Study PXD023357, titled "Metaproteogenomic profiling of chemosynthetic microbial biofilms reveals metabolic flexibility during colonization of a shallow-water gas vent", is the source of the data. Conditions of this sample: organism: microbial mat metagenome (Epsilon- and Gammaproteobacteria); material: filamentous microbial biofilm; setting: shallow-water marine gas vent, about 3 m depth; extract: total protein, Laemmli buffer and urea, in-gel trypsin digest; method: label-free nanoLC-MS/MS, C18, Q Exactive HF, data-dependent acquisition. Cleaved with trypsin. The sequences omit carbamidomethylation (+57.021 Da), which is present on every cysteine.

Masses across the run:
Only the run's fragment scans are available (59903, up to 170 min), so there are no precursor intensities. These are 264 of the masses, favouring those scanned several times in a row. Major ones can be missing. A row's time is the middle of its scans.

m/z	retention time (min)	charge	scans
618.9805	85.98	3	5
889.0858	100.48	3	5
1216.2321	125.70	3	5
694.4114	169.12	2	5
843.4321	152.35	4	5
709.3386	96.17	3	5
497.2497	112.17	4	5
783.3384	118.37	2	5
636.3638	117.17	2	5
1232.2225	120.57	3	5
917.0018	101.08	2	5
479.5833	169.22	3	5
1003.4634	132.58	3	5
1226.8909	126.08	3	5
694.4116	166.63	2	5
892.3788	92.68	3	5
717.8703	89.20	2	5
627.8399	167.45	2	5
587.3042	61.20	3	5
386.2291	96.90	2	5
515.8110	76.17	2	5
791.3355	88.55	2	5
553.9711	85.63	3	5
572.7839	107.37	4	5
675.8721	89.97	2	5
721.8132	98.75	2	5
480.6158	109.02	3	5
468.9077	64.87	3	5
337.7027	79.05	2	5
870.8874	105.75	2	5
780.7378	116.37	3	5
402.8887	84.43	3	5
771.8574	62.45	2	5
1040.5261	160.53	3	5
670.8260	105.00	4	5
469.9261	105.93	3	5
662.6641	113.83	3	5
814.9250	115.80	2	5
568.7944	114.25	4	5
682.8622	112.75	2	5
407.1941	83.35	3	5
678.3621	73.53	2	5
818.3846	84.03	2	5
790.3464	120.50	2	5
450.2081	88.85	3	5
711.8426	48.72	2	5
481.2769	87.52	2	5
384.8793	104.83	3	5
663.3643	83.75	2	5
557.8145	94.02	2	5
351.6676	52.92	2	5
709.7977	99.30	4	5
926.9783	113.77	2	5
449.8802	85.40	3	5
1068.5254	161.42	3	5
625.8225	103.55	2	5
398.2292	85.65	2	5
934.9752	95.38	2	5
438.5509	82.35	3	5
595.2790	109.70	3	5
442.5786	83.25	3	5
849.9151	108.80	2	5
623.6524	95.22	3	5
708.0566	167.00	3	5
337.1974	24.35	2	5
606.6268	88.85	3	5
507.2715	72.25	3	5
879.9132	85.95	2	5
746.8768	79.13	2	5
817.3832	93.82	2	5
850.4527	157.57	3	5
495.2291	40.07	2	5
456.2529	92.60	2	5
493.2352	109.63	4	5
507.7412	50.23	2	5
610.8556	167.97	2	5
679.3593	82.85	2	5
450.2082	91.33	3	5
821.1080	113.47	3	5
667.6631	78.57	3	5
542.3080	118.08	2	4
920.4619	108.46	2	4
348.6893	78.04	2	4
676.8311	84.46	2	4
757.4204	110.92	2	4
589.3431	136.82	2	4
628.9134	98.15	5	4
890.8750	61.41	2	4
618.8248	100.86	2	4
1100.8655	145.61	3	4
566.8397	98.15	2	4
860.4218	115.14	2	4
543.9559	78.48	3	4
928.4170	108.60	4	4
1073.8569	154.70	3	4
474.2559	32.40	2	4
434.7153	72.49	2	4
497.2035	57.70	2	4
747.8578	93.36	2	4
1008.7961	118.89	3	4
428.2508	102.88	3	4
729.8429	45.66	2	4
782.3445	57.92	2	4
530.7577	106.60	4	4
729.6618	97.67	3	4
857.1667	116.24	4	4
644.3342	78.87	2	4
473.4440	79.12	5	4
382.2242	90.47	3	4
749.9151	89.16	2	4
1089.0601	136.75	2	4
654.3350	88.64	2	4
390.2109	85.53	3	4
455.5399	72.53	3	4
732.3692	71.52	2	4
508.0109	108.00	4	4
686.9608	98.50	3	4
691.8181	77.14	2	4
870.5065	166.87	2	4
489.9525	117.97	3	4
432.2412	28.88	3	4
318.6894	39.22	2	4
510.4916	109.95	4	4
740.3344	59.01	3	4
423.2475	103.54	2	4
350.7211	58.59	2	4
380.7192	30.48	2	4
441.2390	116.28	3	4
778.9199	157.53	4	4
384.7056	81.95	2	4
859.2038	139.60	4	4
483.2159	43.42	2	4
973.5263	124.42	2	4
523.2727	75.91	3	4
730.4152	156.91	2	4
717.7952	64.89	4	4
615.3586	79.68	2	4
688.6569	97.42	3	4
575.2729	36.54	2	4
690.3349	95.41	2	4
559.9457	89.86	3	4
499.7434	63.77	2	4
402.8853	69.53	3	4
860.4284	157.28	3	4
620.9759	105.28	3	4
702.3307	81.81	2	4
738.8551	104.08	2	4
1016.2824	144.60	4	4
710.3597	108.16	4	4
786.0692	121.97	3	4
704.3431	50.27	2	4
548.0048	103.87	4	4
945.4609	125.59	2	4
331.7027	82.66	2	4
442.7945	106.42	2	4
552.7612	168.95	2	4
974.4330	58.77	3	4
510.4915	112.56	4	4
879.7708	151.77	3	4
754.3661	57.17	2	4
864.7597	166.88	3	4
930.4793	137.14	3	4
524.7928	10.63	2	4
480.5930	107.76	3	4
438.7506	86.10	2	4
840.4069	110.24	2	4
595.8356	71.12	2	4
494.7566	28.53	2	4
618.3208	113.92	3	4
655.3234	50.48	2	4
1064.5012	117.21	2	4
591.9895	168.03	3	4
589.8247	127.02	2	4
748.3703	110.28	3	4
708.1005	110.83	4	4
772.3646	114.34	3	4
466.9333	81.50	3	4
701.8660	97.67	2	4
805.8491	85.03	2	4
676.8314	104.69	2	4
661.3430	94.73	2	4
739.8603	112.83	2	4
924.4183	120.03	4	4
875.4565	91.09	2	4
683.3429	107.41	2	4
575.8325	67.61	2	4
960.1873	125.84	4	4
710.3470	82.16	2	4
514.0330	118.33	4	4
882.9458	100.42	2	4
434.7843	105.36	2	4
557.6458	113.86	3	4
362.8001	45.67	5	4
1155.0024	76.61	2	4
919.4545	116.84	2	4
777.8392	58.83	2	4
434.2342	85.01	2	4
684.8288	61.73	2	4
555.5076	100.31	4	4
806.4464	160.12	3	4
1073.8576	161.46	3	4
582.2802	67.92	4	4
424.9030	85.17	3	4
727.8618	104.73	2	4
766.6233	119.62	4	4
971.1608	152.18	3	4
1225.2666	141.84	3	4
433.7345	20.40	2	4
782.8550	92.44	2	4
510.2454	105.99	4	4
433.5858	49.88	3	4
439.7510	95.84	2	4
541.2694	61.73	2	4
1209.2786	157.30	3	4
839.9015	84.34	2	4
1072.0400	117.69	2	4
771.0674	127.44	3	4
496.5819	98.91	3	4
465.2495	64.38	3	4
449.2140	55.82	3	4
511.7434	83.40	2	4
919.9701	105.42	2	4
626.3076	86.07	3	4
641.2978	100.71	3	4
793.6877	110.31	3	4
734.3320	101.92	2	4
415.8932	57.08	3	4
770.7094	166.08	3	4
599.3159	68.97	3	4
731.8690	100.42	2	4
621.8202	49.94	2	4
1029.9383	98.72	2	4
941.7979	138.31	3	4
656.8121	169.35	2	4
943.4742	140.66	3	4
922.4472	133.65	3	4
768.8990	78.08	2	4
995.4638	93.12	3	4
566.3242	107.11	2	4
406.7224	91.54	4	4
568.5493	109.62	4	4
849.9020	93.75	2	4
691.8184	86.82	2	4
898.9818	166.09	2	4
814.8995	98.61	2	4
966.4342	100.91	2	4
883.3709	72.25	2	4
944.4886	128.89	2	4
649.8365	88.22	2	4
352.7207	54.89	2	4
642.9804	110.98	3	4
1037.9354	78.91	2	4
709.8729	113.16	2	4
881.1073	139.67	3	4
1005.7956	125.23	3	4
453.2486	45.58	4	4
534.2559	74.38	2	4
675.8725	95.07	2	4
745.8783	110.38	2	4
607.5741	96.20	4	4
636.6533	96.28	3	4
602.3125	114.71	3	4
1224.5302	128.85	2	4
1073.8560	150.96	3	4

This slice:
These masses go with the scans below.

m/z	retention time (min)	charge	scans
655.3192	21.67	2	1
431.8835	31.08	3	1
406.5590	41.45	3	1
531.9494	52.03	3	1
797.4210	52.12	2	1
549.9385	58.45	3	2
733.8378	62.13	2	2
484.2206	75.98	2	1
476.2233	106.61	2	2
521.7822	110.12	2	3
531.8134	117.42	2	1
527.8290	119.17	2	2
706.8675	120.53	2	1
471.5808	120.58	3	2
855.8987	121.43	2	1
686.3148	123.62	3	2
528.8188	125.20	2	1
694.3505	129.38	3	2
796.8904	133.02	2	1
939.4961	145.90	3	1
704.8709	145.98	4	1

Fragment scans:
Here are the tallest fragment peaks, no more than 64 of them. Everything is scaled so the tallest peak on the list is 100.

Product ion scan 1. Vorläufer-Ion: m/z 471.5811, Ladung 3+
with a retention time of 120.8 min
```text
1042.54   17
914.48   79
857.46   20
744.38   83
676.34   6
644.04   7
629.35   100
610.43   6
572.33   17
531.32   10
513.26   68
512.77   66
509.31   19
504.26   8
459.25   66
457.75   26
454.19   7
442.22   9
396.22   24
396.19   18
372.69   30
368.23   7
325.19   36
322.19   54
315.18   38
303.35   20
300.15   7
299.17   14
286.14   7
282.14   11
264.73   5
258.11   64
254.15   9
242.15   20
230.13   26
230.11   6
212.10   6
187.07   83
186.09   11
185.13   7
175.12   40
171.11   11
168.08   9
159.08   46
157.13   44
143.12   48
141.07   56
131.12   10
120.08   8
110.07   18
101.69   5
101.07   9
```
Assigned peaks: 101.07 imm Q, 110.07 imm H, 120.08 imm F, 143.12 internal GL-28, 157.13 internal AL-28, 159.08 a2, 171.11 internal GL, 175.12 y1, 185.13 internal AL, 186.09 internal QG, 187.07 b2, 230.11 a3, 230.13 y3(2+), 242.15 internal LQ, 258.11 b3, 286.14 internal GLD, 299.17 internal LQG, 300.15 internal DAL, 315.18 y5(2+), 322.19 y2, 372.69 y6(2+), 442.22 y3-17, 457.75 y8(2+), 459.25 y3, 512.77 y9-18(2+), 513.26 y9-17(2+), 572.33 y4, 629.35 y5, 744.38 y6, 857.46 y7, 914.48 y8, 1042.54 y9
Rank 1: ADALQGLDGLHFR
Estimated confidence: 99%

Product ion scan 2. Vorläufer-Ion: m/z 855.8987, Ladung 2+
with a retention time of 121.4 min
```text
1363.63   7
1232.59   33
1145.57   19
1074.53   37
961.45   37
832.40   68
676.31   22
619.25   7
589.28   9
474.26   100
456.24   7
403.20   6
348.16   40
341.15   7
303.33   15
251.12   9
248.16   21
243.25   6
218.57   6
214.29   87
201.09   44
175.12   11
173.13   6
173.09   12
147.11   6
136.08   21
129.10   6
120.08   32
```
Assigned peaks: 120.08 imm F, 129.10 y1-18, 147.11 y1, 173.09 a2, 201.09 b2, 248.16 y2, 348.16 b3, 403.20 internal M[Oxidation]AAL, 456.24 y4-18, 474.26 y4, 589.28 y5, 619.25 b6-18, 676.31 y6, 832.40 y8, 961.45 y9, 1074.53 y10, 1145.57 y11
Rank 1: AEFM[Oxidation]AALEGVSDPETK
Estimated confidence: 99%

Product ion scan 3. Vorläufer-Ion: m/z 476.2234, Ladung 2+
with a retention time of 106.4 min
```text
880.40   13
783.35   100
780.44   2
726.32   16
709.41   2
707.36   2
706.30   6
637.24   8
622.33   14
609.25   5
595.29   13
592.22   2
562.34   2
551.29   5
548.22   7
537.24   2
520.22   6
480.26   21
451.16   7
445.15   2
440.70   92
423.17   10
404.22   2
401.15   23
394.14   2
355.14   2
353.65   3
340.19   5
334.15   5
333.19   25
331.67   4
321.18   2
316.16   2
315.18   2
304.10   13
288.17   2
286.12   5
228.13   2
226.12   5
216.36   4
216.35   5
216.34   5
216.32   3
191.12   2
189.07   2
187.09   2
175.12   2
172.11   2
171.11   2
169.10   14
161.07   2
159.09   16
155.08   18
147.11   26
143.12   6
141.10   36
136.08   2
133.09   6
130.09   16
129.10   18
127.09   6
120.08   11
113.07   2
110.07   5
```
Assigned peaks: 120.08 imm F, 127.09 internal PG-28, 129.10 y1-18, 130.09 y1-17, 141.10 a2, 147.11 y1, 155.08 internal PG, 159.09 imm W, 161.07 internal GM-28, 169.10 b2, 189.07 internal GM, 226.12 b3, 286.12 internal PGM, 304.10 internal GMD, 315.18 y2-18, 316.16 y2-17, 333.19 y2, 334.15 internal FW, 394.14 internal MDF, 401.15 internal PGMD, 440.70 y7(2+), 451.16 internal GMDF, 480.26 y3, 548.22 internal PGMDF, 595.29 y4, 726.32 y5, 783.35 y6, 880.40 y7
Rank 1: APGMDFWK
Estimated confidence: 99%

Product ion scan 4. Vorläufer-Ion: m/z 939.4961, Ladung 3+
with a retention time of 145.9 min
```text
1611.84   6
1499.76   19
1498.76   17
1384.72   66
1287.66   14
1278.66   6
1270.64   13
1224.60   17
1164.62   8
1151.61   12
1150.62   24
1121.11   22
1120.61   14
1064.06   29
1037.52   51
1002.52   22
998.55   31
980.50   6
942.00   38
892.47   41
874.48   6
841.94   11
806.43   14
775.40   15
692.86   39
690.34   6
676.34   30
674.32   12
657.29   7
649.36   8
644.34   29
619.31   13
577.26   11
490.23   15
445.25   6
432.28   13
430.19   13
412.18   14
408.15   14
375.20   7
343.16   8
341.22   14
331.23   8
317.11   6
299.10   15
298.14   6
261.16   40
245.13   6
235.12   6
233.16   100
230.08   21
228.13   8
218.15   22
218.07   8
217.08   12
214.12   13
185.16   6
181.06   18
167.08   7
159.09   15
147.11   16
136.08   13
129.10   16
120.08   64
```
Assigned peaks: 120.08 imm F, 129.10 y1-18, 136.08 imm Y, 147.11 y1, 218.15 y2, 228.13 internal LN, 230.08 internal ND, 233.16 a2, 235.12 internal PH, 245.13 internal LM, 261.16 b2, 299.10 internal NDS-18, 317.11 internal NDS, 331.23 y3, 343.16 internal LND, 375.20 b3, 430.19 internal LNDS, 432.28 y4, 445.25 internal SLML, 490.23 b4, 577.26 b5, 644.34 y12(2+), 690.34 b6, 692.86 y13(2+), 806.43 y15(2+), 841.94 y16(2+), 892.47 y17(2+), 942.00 y18(2+), 980.50 y9, 998.55 y19(2+), 1037.52 y10, 1064.06 y20(2+), 1120.61 y21(2+), 1121.11 y21(2+) iso1, 1270.64 y12-17, 1278.66 y24(2+), 1287.66 y12, 1384.72 y13, 1498.76 y14, 1499.76 y14 iso1, 1611.84 y15
Rank 1: FLNDSLMLVTALNPHIGYENAATIAK
Estimated confidence: 99%

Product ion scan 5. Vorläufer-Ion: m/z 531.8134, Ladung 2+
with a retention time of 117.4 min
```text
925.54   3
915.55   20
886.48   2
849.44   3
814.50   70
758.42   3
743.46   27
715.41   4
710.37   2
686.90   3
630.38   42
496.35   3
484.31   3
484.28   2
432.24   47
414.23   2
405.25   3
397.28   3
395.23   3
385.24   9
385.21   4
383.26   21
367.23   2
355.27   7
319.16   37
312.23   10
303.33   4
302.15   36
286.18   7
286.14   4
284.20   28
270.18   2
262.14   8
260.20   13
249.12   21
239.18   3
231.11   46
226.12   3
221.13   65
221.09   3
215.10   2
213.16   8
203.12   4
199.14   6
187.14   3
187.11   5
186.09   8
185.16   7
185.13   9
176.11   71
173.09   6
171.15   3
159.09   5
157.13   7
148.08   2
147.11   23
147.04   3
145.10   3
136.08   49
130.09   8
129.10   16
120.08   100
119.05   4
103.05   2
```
Assigned peaks: 120.08 imm F, 129.10 y1-18, 130.09 y1-17, 145.10 internal TA-28, 147.11 y1, 157.13 internal AL-28, 171.15 internal VV-28, 173.09 internal TA, 185.13 internal AL, 185.16 internal LV-28, 199.14 internal VV, 213.16 internal LV, 221.13 a2, 231.11 b2-18, 249.12 b2, 262.14 y2, 270.18 internal VIG, 284.20 internal ALV, 286.14 internal IGD, 286.18 internal TAL, 302.15 b3-18, 312.23 internal LVV, 319.16 y3, 383.26 internal ALVV, 385.21 internal VIGD, 385.24 internal TALV, 414.23 y4-18, 432.24 y4, 630.38 y6, 743.46 y7, 814.50 y8, 915.55 y9
Rank 1: FTALVVIGDK
Estimated confidence: 99%

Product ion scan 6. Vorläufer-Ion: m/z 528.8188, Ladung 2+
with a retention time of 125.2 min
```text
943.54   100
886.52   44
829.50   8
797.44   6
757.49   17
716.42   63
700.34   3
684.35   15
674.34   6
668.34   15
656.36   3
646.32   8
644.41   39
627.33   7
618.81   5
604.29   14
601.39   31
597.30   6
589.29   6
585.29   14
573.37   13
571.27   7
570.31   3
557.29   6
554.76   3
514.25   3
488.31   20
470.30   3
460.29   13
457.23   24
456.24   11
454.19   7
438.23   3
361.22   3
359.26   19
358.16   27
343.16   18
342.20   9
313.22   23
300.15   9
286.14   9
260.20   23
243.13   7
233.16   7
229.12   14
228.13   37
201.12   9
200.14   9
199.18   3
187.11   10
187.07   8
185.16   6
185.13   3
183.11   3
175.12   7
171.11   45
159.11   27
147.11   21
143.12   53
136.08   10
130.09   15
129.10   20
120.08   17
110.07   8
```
Assigned peaks: 129.10 y1-18, 130.09 y1-17, 143.12 a2, 147.11 y1, 171.11 b2, 200.14 a3, 228.13 b3, 243.13 internal E[Methyl]V, 260.20 y2, 358.16 internal E[Methyl]AE[Methyl], 359.26 y3, 457.23 internal E[Methyl]AE[Methyl]V, 716.42 y6, 797.44 b8, 829.50 y7, 886.52 y8, 943.54 y9
Rank 1: LGGIE[Methyl]AE[Methyl]VLK
Estimated confidence: 90%

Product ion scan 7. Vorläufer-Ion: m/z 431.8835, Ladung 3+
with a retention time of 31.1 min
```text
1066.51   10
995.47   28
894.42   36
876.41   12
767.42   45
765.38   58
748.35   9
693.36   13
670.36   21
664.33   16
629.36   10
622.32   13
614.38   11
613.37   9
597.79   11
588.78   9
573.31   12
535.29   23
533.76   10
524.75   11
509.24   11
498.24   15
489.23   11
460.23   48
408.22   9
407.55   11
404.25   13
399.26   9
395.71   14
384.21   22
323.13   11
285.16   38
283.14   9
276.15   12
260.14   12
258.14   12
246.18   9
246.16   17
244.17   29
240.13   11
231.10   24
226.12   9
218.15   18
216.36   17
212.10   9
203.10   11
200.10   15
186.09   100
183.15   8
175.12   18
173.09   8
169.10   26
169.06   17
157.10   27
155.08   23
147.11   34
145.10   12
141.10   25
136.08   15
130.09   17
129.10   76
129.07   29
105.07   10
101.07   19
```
Assigned peaks: 129.10 a2, 130.09 y1-17, 147.11 y1, 157.10 b2, 200.10 internal GAA, 258.14 y2-18, 276.15 y2, 404.25 y3, 489.23 y8-18(2+), 498.24 y8(2+), 524.75 y9-18(2+), 533.76 y9(2+), 535.29 y4, 588.78 y11-18(2+), 597.79 y11(2+), 664.33 y5, 748.35 y6-17, 765.38 y6, 876.41 y7-18, 894.42 y7, 995.47 y8, 1066.51 y9
Rank 1: VGAATETEMKEK
Estimated confidence: 99%

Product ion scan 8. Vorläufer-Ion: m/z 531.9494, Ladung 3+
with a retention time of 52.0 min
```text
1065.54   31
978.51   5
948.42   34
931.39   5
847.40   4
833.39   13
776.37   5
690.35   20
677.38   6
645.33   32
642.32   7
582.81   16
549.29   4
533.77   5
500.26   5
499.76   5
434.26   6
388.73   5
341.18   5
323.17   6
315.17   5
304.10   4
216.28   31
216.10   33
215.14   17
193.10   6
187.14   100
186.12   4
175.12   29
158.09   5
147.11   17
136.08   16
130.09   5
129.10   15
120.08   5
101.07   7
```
Assigned peaks: nothing assigned
Rank 1: not identified

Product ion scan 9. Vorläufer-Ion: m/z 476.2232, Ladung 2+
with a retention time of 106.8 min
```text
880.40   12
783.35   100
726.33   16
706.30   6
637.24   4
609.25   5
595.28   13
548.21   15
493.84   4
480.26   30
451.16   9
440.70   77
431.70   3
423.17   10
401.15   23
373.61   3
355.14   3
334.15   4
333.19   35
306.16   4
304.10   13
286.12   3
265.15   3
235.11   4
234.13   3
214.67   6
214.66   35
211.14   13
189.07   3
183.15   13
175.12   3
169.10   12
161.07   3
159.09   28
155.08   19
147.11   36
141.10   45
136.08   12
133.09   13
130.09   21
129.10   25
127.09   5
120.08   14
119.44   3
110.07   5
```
Same precursor as scan 3 and at about the same time. Shared peaks include scan 3's y1, y2, y3, y4, y5, y6, y7 and y7(2+).
Assigned peaks: 120.08 imm F, 127.09 internal PG-28, 129.10 y1-18, 130.09 y1-17, 141.10 a2, 147.11 y1, 155.08 internal PG, 159.09 imm W, 161.07 internal GM-28, 169.10 b2, 189.07 internal GM, 286.12 internal PGM, 304.10 internal GMD, 306.16 internal FW-28, 333.19 y2, 334.15 internal FW, 401.15 internal PGMD, 431.70 y7-18(2+), 440.70 y7(2+), 451.16 internal GMDF, 480.26 y3, 548.21 internal PGMDF, 595.28 y4, 726.33 y5, 783.35 y6, 880.40 y7
Rank 1: APGMDFWK
Estimated confidence: 99%

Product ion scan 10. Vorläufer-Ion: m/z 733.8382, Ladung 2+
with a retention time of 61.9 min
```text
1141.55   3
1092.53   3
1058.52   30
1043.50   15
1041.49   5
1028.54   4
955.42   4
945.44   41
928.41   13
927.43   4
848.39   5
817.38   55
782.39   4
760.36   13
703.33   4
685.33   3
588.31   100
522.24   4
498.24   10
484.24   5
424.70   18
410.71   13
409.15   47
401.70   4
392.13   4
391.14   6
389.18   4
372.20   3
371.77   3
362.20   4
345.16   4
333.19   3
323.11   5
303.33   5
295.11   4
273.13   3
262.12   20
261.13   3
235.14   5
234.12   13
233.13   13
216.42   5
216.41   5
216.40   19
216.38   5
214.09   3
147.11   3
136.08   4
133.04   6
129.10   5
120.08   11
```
Assigned peaks: 120.08 imm F, 233.13 internal M[Oxidation]I-28, 234.12 a2, 261.13 internal M[Oxidation]I, 262.12 b2, 295.11 internal FM[Oxidation], 333.19 y3, 345.16 b3-64, 372.20 y4-18, 389.18 internal M[Oxidation]IQ, 391.14 b3-18, 392.13 b3-17, 409.15 b3, 522.24 b4, 588.31 y6, 685.33 y7-18, 703.33 y7, 760.36 y8, 817.38 y9, 927.43 y10-18, 928.41 y10-17, 945.44 y10, 1041.49 y11-17, 1058.52 y11, 1141.55 y12-64
Rank 1: NFM[Oxidation]IQGGDPTGTGR
Estimated confidence: 99%

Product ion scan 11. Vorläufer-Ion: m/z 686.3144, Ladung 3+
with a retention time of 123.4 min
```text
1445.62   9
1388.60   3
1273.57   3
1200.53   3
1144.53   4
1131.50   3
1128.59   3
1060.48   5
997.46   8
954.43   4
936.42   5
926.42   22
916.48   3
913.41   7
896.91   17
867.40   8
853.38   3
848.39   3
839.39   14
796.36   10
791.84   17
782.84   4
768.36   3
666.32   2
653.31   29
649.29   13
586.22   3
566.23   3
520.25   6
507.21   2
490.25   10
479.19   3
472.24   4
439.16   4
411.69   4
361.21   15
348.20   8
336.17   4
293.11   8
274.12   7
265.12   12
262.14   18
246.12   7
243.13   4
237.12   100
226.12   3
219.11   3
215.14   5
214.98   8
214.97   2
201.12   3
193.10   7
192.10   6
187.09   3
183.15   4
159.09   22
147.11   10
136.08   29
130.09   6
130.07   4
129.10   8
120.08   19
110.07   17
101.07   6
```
Assigned peaks: 110.07 imm H, 120.08 imm F, 129.10 y1-18, 130.09 y1-17, 136.08 imm Y, 147.11 y1, 159.09 imm W, 219.11 internal FA, 237.12 a2, 246.12 internal SW-28, 262.14 y2, 265.12 b2, 274.12 internal SW, 293.11 internal YE, 348.20 internal PLH, 361.21 y3, 411.69 y6-17(2+), 439.16 internal HGDE, 472.24 y4-18, 479.19 internal WYE, 490.25 y4, 507.21 internal YEVD, 520.25 internal PLHGD, 566.23 internal SWYE, 649.29 internal PLHGDE, 653.31 y5, 782.84 y13-18(2+), 791.84 y13(2+), 839.39 y6, 848.39 y14(2+), 896.91 y15(2+), 913.41 b8, 926.42 y7, 997.46 y8, 1060.48 b9, 1131.50 b10, 1144.53 y9, 1200.53 b11-18, 1273.57 y10, 1388.60 y11, 1445.62 y12
Rank 1: TYPLHGDEFASWYEVDK
Estimated confidence: 99%

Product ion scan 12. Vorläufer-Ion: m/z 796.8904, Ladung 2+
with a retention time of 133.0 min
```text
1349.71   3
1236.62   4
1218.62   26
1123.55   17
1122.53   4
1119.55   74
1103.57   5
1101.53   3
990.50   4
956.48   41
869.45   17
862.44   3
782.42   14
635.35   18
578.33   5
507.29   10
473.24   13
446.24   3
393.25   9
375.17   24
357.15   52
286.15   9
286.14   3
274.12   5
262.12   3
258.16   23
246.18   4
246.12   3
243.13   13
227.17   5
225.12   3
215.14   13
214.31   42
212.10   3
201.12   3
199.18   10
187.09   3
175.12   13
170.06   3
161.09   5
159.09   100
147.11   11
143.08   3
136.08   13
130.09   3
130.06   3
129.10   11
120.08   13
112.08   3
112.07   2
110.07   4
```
Assigned peaks: 120.08 imm F, 129.10 y1-18, 130.09 y1-17, 136.08 imm Y, 147.11 y1, 159.09 imm W, 161.09 a2, 246.12 internal SW-28, 246.18 y2, 258.16 internal WV-28, 262.12 internal NF, 274.12 internal SW, 286.15 internal WV, 357.15 b3-18, 375.17 b3, 393.25 y3, 507.29 y4, 578.33 y5, 635.35 y6, 782.42 y7, 869.45 y8, 956.48 y9, 1101.53 y10-18, 1119.55 y10, 1218.62 y11
Rank 1: TSWVYSSFGANFVK
Estimated confidence: 99%

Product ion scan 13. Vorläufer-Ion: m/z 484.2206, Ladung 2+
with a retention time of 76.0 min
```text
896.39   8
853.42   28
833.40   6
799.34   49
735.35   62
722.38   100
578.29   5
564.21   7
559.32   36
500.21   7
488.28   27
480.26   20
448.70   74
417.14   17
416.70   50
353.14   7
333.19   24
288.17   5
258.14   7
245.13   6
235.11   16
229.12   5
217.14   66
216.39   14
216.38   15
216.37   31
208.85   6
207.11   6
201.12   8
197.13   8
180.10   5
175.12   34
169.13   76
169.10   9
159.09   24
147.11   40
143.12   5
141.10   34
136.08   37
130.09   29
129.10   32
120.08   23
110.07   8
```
Compared with scan 3, this peptide measures about 15.99 Da heavier. Recurring here: that scan's b2, y1, y2 and y3. Shifted by that mass, divided by the ion's charge: scan 3's y6 to 799.34, y7 to 896.39, y7(2+) to 448.70.
Assigned peaks: 120.08 imm F, 129.10 y1-18, 130.09 y1-17, 141.10 a2, 147.11 y1, 159.09 imm W, 169.10 b2, 333.19 y2, 416.70 y7-64(2+), 417.14 internal PGM[Oxidation]D, 448.70 y7(2+), 480.26 y3, 564.21 internal PGM[Oxidation]DF, 735.35 y6-64, 799.34 y6, 896.39 y7
Rank 1: APGM[Oxidation]DFWK
Estimated confidence: 99%

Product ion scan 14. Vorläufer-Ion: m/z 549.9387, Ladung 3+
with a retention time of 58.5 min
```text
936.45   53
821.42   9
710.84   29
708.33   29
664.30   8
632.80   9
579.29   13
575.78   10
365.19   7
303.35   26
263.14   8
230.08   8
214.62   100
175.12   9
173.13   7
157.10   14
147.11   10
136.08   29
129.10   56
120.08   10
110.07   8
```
Assigned peaks: 129.10 y1-18, 147.11 y1, 579.29 y5, 632.80 y11(2+), 708.33 y6, 710.84 y13(2+), 821.42 y7, 936.45 y8
Rank 1: AGVGVDNVDIEGCSKK
Estimated confidence: 90%

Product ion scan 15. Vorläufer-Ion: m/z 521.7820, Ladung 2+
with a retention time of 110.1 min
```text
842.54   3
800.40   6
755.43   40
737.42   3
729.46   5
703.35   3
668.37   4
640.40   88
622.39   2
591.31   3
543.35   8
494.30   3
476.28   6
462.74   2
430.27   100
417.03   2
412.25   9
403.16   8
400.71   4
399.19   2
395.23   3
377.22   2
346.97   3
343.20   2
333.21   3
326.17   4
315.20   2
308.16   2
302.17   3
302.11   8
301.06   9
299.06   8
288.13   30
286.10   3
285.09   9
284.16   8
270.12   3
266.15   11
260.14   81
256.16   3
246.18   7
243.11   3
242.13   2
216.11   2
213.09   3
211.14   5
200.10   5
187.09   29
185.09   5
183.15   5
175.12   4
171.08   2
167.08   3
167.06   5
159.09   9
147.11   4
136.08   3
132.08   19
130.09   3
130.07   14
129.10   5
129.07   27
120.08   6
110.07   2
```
Assigned peaks: 129.10 y1-18, 130.09 y1-17, 147.11 y1, 159.09 imm W, 167.08 internal PS-18, 183.15 internal PL-28, 185.09 internal PS, 211.14 internal PL, 213.09 internal DP, 246.18 y2, 260.14 a2, 266.15 internal PSV-18, 270.12 b2-18, 284.16 internal PSV, 288.13 b2, 302.11 internal WD, 315.20 y3-18, 326.17 internal DPL, 333.21 y3, 395.23 internal PLPS, 403.16 b3, 412.25 y4-18, 430.27 y4, 462.74 y8-17(2+), 494.30 internal PLPSV, 543.35 y5, 622.39 y6-18, 640.40 y6, 737.42 y7-18, 755.43 y7
Rank 1: TWDPLPSVK
Estimated confidence: 99%

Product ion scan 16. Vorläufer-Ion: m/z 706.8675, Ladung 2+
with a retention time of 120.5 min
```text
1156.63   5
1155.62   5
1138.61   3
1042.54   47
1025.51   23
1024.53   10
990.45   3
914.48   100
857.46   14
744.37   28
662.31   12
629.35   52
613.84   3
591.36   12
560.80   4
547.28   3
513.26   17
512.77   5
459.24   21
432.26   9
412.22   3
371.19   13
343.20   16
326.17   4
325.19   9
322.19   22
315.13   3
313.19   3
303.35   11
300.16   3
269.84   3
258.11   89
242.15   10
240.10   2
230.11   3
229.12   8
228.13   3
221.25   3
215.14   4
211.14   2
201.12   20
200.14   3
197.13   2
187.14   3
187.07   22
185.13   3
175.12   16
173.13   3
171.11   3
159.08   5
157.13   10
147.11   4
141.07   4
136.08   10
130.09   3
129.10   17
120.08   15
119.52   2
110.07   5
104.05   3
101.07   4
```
The same neutral mass as scan 1, at another charge and at about the same time. The peaks in common include that scan's y1, y2, y3, y5, y6, y7, y8 and y9.
Assigned peaks: 101.07 imm Q, 110.07 imm H, 120.08 imm F, 157.13 internal AL-28, 159.08 a2, 171.11 internal GL, 175.12 y1, 185.13 internal AL, 187.07 b2, 201.12 internal LD-28, 229.12 internal LD, 230.11 a3, 240.10 b3-18, 242.15 internal LQ, 258.11 b3, 300.16 internal DAL, 313.19 internal ALQ, 322.19 y2, 343.20 a4, 371.19 b4, 459.24 y3, 512.77 y9-18(2+), 513.26 y9-17(2+), 613.84 y11(2+), 629.35 y5, 744.37 y6, 857.46 y7, 914.48 y8, 1024.53 y9-18, 1025.51 y9-17, 1042.54 y9, 1138.61 y10-17, 1155.62 y10, 1156.63 y10 iso1
Rank 1: ADALQGLDGLHFR
Estimated confidence: 99%

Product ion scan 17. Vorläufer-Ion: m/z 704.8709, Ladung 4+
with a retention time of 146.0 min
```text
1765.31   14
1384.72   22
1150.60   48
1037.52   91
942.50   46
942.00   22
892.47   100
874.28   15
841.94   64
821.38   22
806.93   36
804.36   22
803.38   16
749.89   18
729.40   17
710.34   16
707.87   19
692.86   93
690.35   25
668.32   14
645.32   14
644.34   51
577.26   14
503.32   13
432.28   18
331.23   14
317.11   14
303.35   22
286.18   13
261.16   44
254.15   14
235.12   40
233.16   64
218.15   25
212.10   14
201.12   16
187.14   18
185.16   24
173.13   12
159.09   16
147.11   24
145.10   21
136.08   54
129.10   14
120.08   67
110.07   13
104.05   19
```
Same neutral mass as scan 4, at another charge and at about the same time. The peaks in common include that scan's y4, y10, y12(2+), y13, y13(2+), y16(2+), y17(2+) and y18(2+).
Assigned peaks: 104.05 imm M, 110.07 imm H, 120.08 imm F, 129.10 y1-18, 136.08 imm Y, 147.11 y1, 201.12 y2-17, 212.10 internal NP, 218.15 y2, 233.16 a2, 235.12 internal PH, 261.16 b2, 286.18 internal TAL, 317.11 internal NDS, 331.23 y3, 432.28 y4, 503.32 y5, 577.26 b5, 644.34 y12(2+), 690.35 b6, 692.86 y13(2+), 749.89 y14(2+), 803.38 b7-18, 804.36 b7-17, 821.38 b7, 841.94 y16(2+), 892.47 y17(2+), 942.00 y18(2+), 942.50 y18(2+) iso1, 1037.52 y10, 1150.60 y11, 1384.72 y13
Rank 1: FLNDSLMLVTALNPHIGYENAATIAK
Estimated confidence: 99%

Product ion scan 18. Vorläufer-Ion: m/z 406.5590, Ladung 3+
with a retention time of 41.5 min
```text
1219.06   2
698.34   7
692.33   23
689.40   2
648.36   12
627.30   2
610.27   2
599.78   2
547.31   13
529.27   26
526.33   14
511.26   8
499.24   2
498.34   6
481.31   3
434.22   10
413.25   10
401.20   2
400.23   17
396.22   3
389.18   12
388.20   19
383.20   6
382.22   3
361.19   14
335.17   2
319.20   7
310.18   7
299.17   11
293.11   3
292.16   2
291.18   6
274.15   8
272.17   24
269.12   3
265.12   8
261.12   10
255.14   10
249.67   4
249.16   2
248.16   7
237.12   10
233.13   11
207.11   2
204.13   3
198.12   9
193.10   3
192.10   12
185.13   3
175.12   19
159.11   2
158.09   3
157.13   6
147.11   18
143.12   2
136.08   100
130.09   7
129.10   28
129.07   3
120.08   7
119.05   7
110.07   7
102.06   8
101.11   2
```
Assigned peaks: 101.11 a1, 102.06 imm E, 136.08 imm Y, 158.09 y1-17, 175.12 y1, 198.12 b4-18(2+), 255.14 y2-17, 265.12 internal YE-28, 272.17 y2, 293.11 internal YE, 299.17 internal QGI, 382.22 y3-18, 383.20 y3-17, 396.22 b4-17, 400.23 y3, 413.25 b4, 498.34 a5, 511.26 y4-18, 526.33 b5, 529.27 y4, 689.40 b6, 692.33 y5
Rank 1: KVQGIYEQPR
Estimated confidence: 99%

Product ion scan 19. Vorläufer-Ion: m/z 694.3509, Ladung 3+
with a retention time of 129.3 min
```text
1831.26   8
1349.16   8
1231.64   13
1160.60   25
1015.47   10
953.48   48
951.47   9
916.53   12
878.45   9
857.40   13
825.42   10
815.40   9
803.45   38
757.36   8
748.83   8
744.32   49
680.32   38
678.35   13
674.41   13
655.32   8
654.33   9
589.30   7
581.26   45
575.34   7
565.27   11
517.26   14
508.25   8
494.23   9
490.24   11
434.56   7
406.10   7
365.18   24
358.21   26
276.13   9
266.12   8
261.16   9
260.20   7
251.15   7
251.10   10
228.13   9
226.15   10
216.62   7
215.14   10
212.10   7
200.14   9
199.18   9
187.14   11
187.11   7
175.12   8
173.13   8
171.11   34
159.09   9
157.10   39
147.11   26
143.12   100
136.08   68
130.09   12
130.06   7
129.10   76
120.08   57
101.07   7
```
Assigned peaks: 101.07 imm Q, 120.08 imm F, 129.10 y1-18, 130.09 y1-17, 136.08 imm Y, 143.12 a2, 147.11 y1, 171.11 b2, 187.14 internal TI-28, 215.14 internal TI, 251.10 internal YS, 251.15 internal HI, 261.16 internal IF, 266.12 internal AGH, 276.13 internal FQ, 365.18 y3, 494.23 y4, 517.26 y5-64, 565.27 b6, 581.26 y5, 678.35 b7, 680.32 y6-64, 744.32 y6, 825.42 b8, 857.40 y7, 951.47 y9-64, 953.48 b9, 1015.47 y9
Rank 1: GIEAGHIFQLGTIYSEAM[Oxidation]K
Estimated confidence: 98%

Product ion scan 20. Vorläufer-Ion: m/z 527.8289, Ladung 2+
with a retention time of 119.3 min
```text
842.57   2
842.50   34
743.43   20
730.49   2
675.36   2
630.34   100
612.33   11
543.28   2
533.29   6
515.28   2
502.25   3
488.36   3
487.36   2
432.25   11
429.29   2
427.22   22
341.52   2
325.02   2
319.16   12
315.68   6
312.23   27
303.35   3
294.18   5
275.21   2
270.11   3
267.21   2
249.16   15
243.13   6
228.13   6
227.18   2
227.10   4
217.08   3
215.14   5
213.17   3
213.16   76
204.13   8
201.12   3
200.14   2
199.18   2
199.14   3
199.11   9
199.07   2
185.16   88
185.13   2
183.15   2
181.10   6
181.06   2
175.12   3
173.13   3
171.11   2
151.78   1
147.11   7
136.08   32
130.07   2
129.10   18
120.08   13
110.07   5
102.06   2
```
Assigned peaks: 129.10 y1-18, 147.11 y1, 171.11 internal PT-28, 181.10 internal PT-18, 185.16 a2, 199.11 internal PT, 199.14 internal VV, 204.13 y2, 213.16 b2, 215.14 internal TL, 312.23 b3, 315.68 y6(2+), 319.16 y3, 427.22 internal PTLD, 432.25 y4, 515.28 y5-18, 533.29 y5, 612.33 y6-18, 630.34 y6, 743.43 y7, 842.50 y8
Rank 1: LVVIPTLDGK
Estimated confidence: 99%

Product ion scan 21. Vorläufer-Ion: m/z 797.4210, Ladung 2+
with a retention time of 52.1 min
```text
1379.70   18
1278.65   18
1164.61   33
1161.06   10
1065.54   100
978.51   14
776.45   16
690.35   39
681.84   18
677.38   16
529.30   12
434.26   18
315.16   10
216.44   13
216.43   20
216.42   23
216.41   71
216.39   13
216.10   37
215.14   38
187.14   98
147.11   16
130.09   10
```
Assigned peaks: 130.09 y1-17, 147.11 y1, 187.14 a2, 215.14 b2, 216.10 internal TN, 315.16 internal TNV, 529.30 b5, 677.38 y6, 681.84 y13-17(2+), 690.35 y13(2+), 776.45 y7, 978.51 y9, 1065.54 y10, 1164.61 y11, 1278.65 y12, 1379.70 y13
Rank 1: TITNVSSDVKD[Methyl]SSVK
Estimated confidence: 55%
Alternatives: TITNVSSDVK[Methyl]DSSVK, probability 15%
The peaks do not settle the modification site.

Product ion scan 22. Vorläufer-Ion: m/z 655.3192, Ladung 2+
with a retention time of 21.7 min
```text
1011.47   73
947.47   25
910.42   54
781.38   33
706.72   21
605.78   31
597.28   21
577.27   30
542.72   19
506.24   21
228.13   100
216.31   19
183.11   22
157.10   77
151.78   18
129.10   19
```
Against scan 7, this peptide measures about 16.00 Da heavier. Recurring here: that scan's b2. Moved by the same mass, divided by the ion's charge: that scan's y6 to 781.38, y7 to 910.42, y8 to 1011.47, y8(2+) to 506.24, y11(2+) to 605.78.
Assigned peaks: 129.10 a2, 157.10 b2, 228.13 b3, 506.24 y8(2+), 577.27 y10(2+), 597.28 y11-17(2+), 605.78 y11(2+), 781.38 y6, 910.42 y7, 947.47 y8-64, 1011.47 y8
Rank 1: VGAATETEM[Oxidation]KEK
Estimated confidence: 99%

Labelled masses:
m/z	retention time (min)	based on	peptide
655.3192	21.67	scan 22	VGAATETEM[Oxidation]KEK
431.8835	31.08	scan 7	VGAATETEMKEK
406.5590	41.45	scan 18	KVQGIYEQPR
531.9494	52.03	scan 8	unknown
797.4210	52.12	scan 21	TITNVSSDVKD[Methyl]SSVK (uncertain)
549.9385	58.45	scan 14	AGVGVDNVDIEGCSKK
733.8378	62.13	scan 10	NFM[Oxidation]IQGGDPTGTGR
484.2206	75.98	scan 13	APGM[Oxidation]DFWK
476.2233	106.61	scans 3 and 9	APGMDFWK
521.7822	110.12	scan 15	TWDPLPSVK
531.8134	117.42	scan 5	FTALVVIGDK
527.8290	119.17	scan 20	LVVIPTLDGK
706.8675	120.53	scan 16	ADALQGLDGLHFR
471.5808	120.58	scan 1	ADALQGLDGLHFR
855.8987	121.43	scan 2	AEFM[Oxidation]AALEGVSDPETK
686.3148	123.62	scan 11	TYPLHGDEFASWYEVDK
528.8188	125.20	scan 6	LGGIE[Methyl]AE[Methyl]VLK
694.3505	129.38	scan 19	GIEAGHIFQLGTIYSEAM[Oxidation]K
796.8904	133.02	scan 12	TSWVYSSFGANFVK
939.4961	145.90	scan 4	FLNDSLMLVTALNPHIGYENAATIAK
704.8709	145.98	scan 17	FLNDSLMLVTALNPHIGYENAATIAK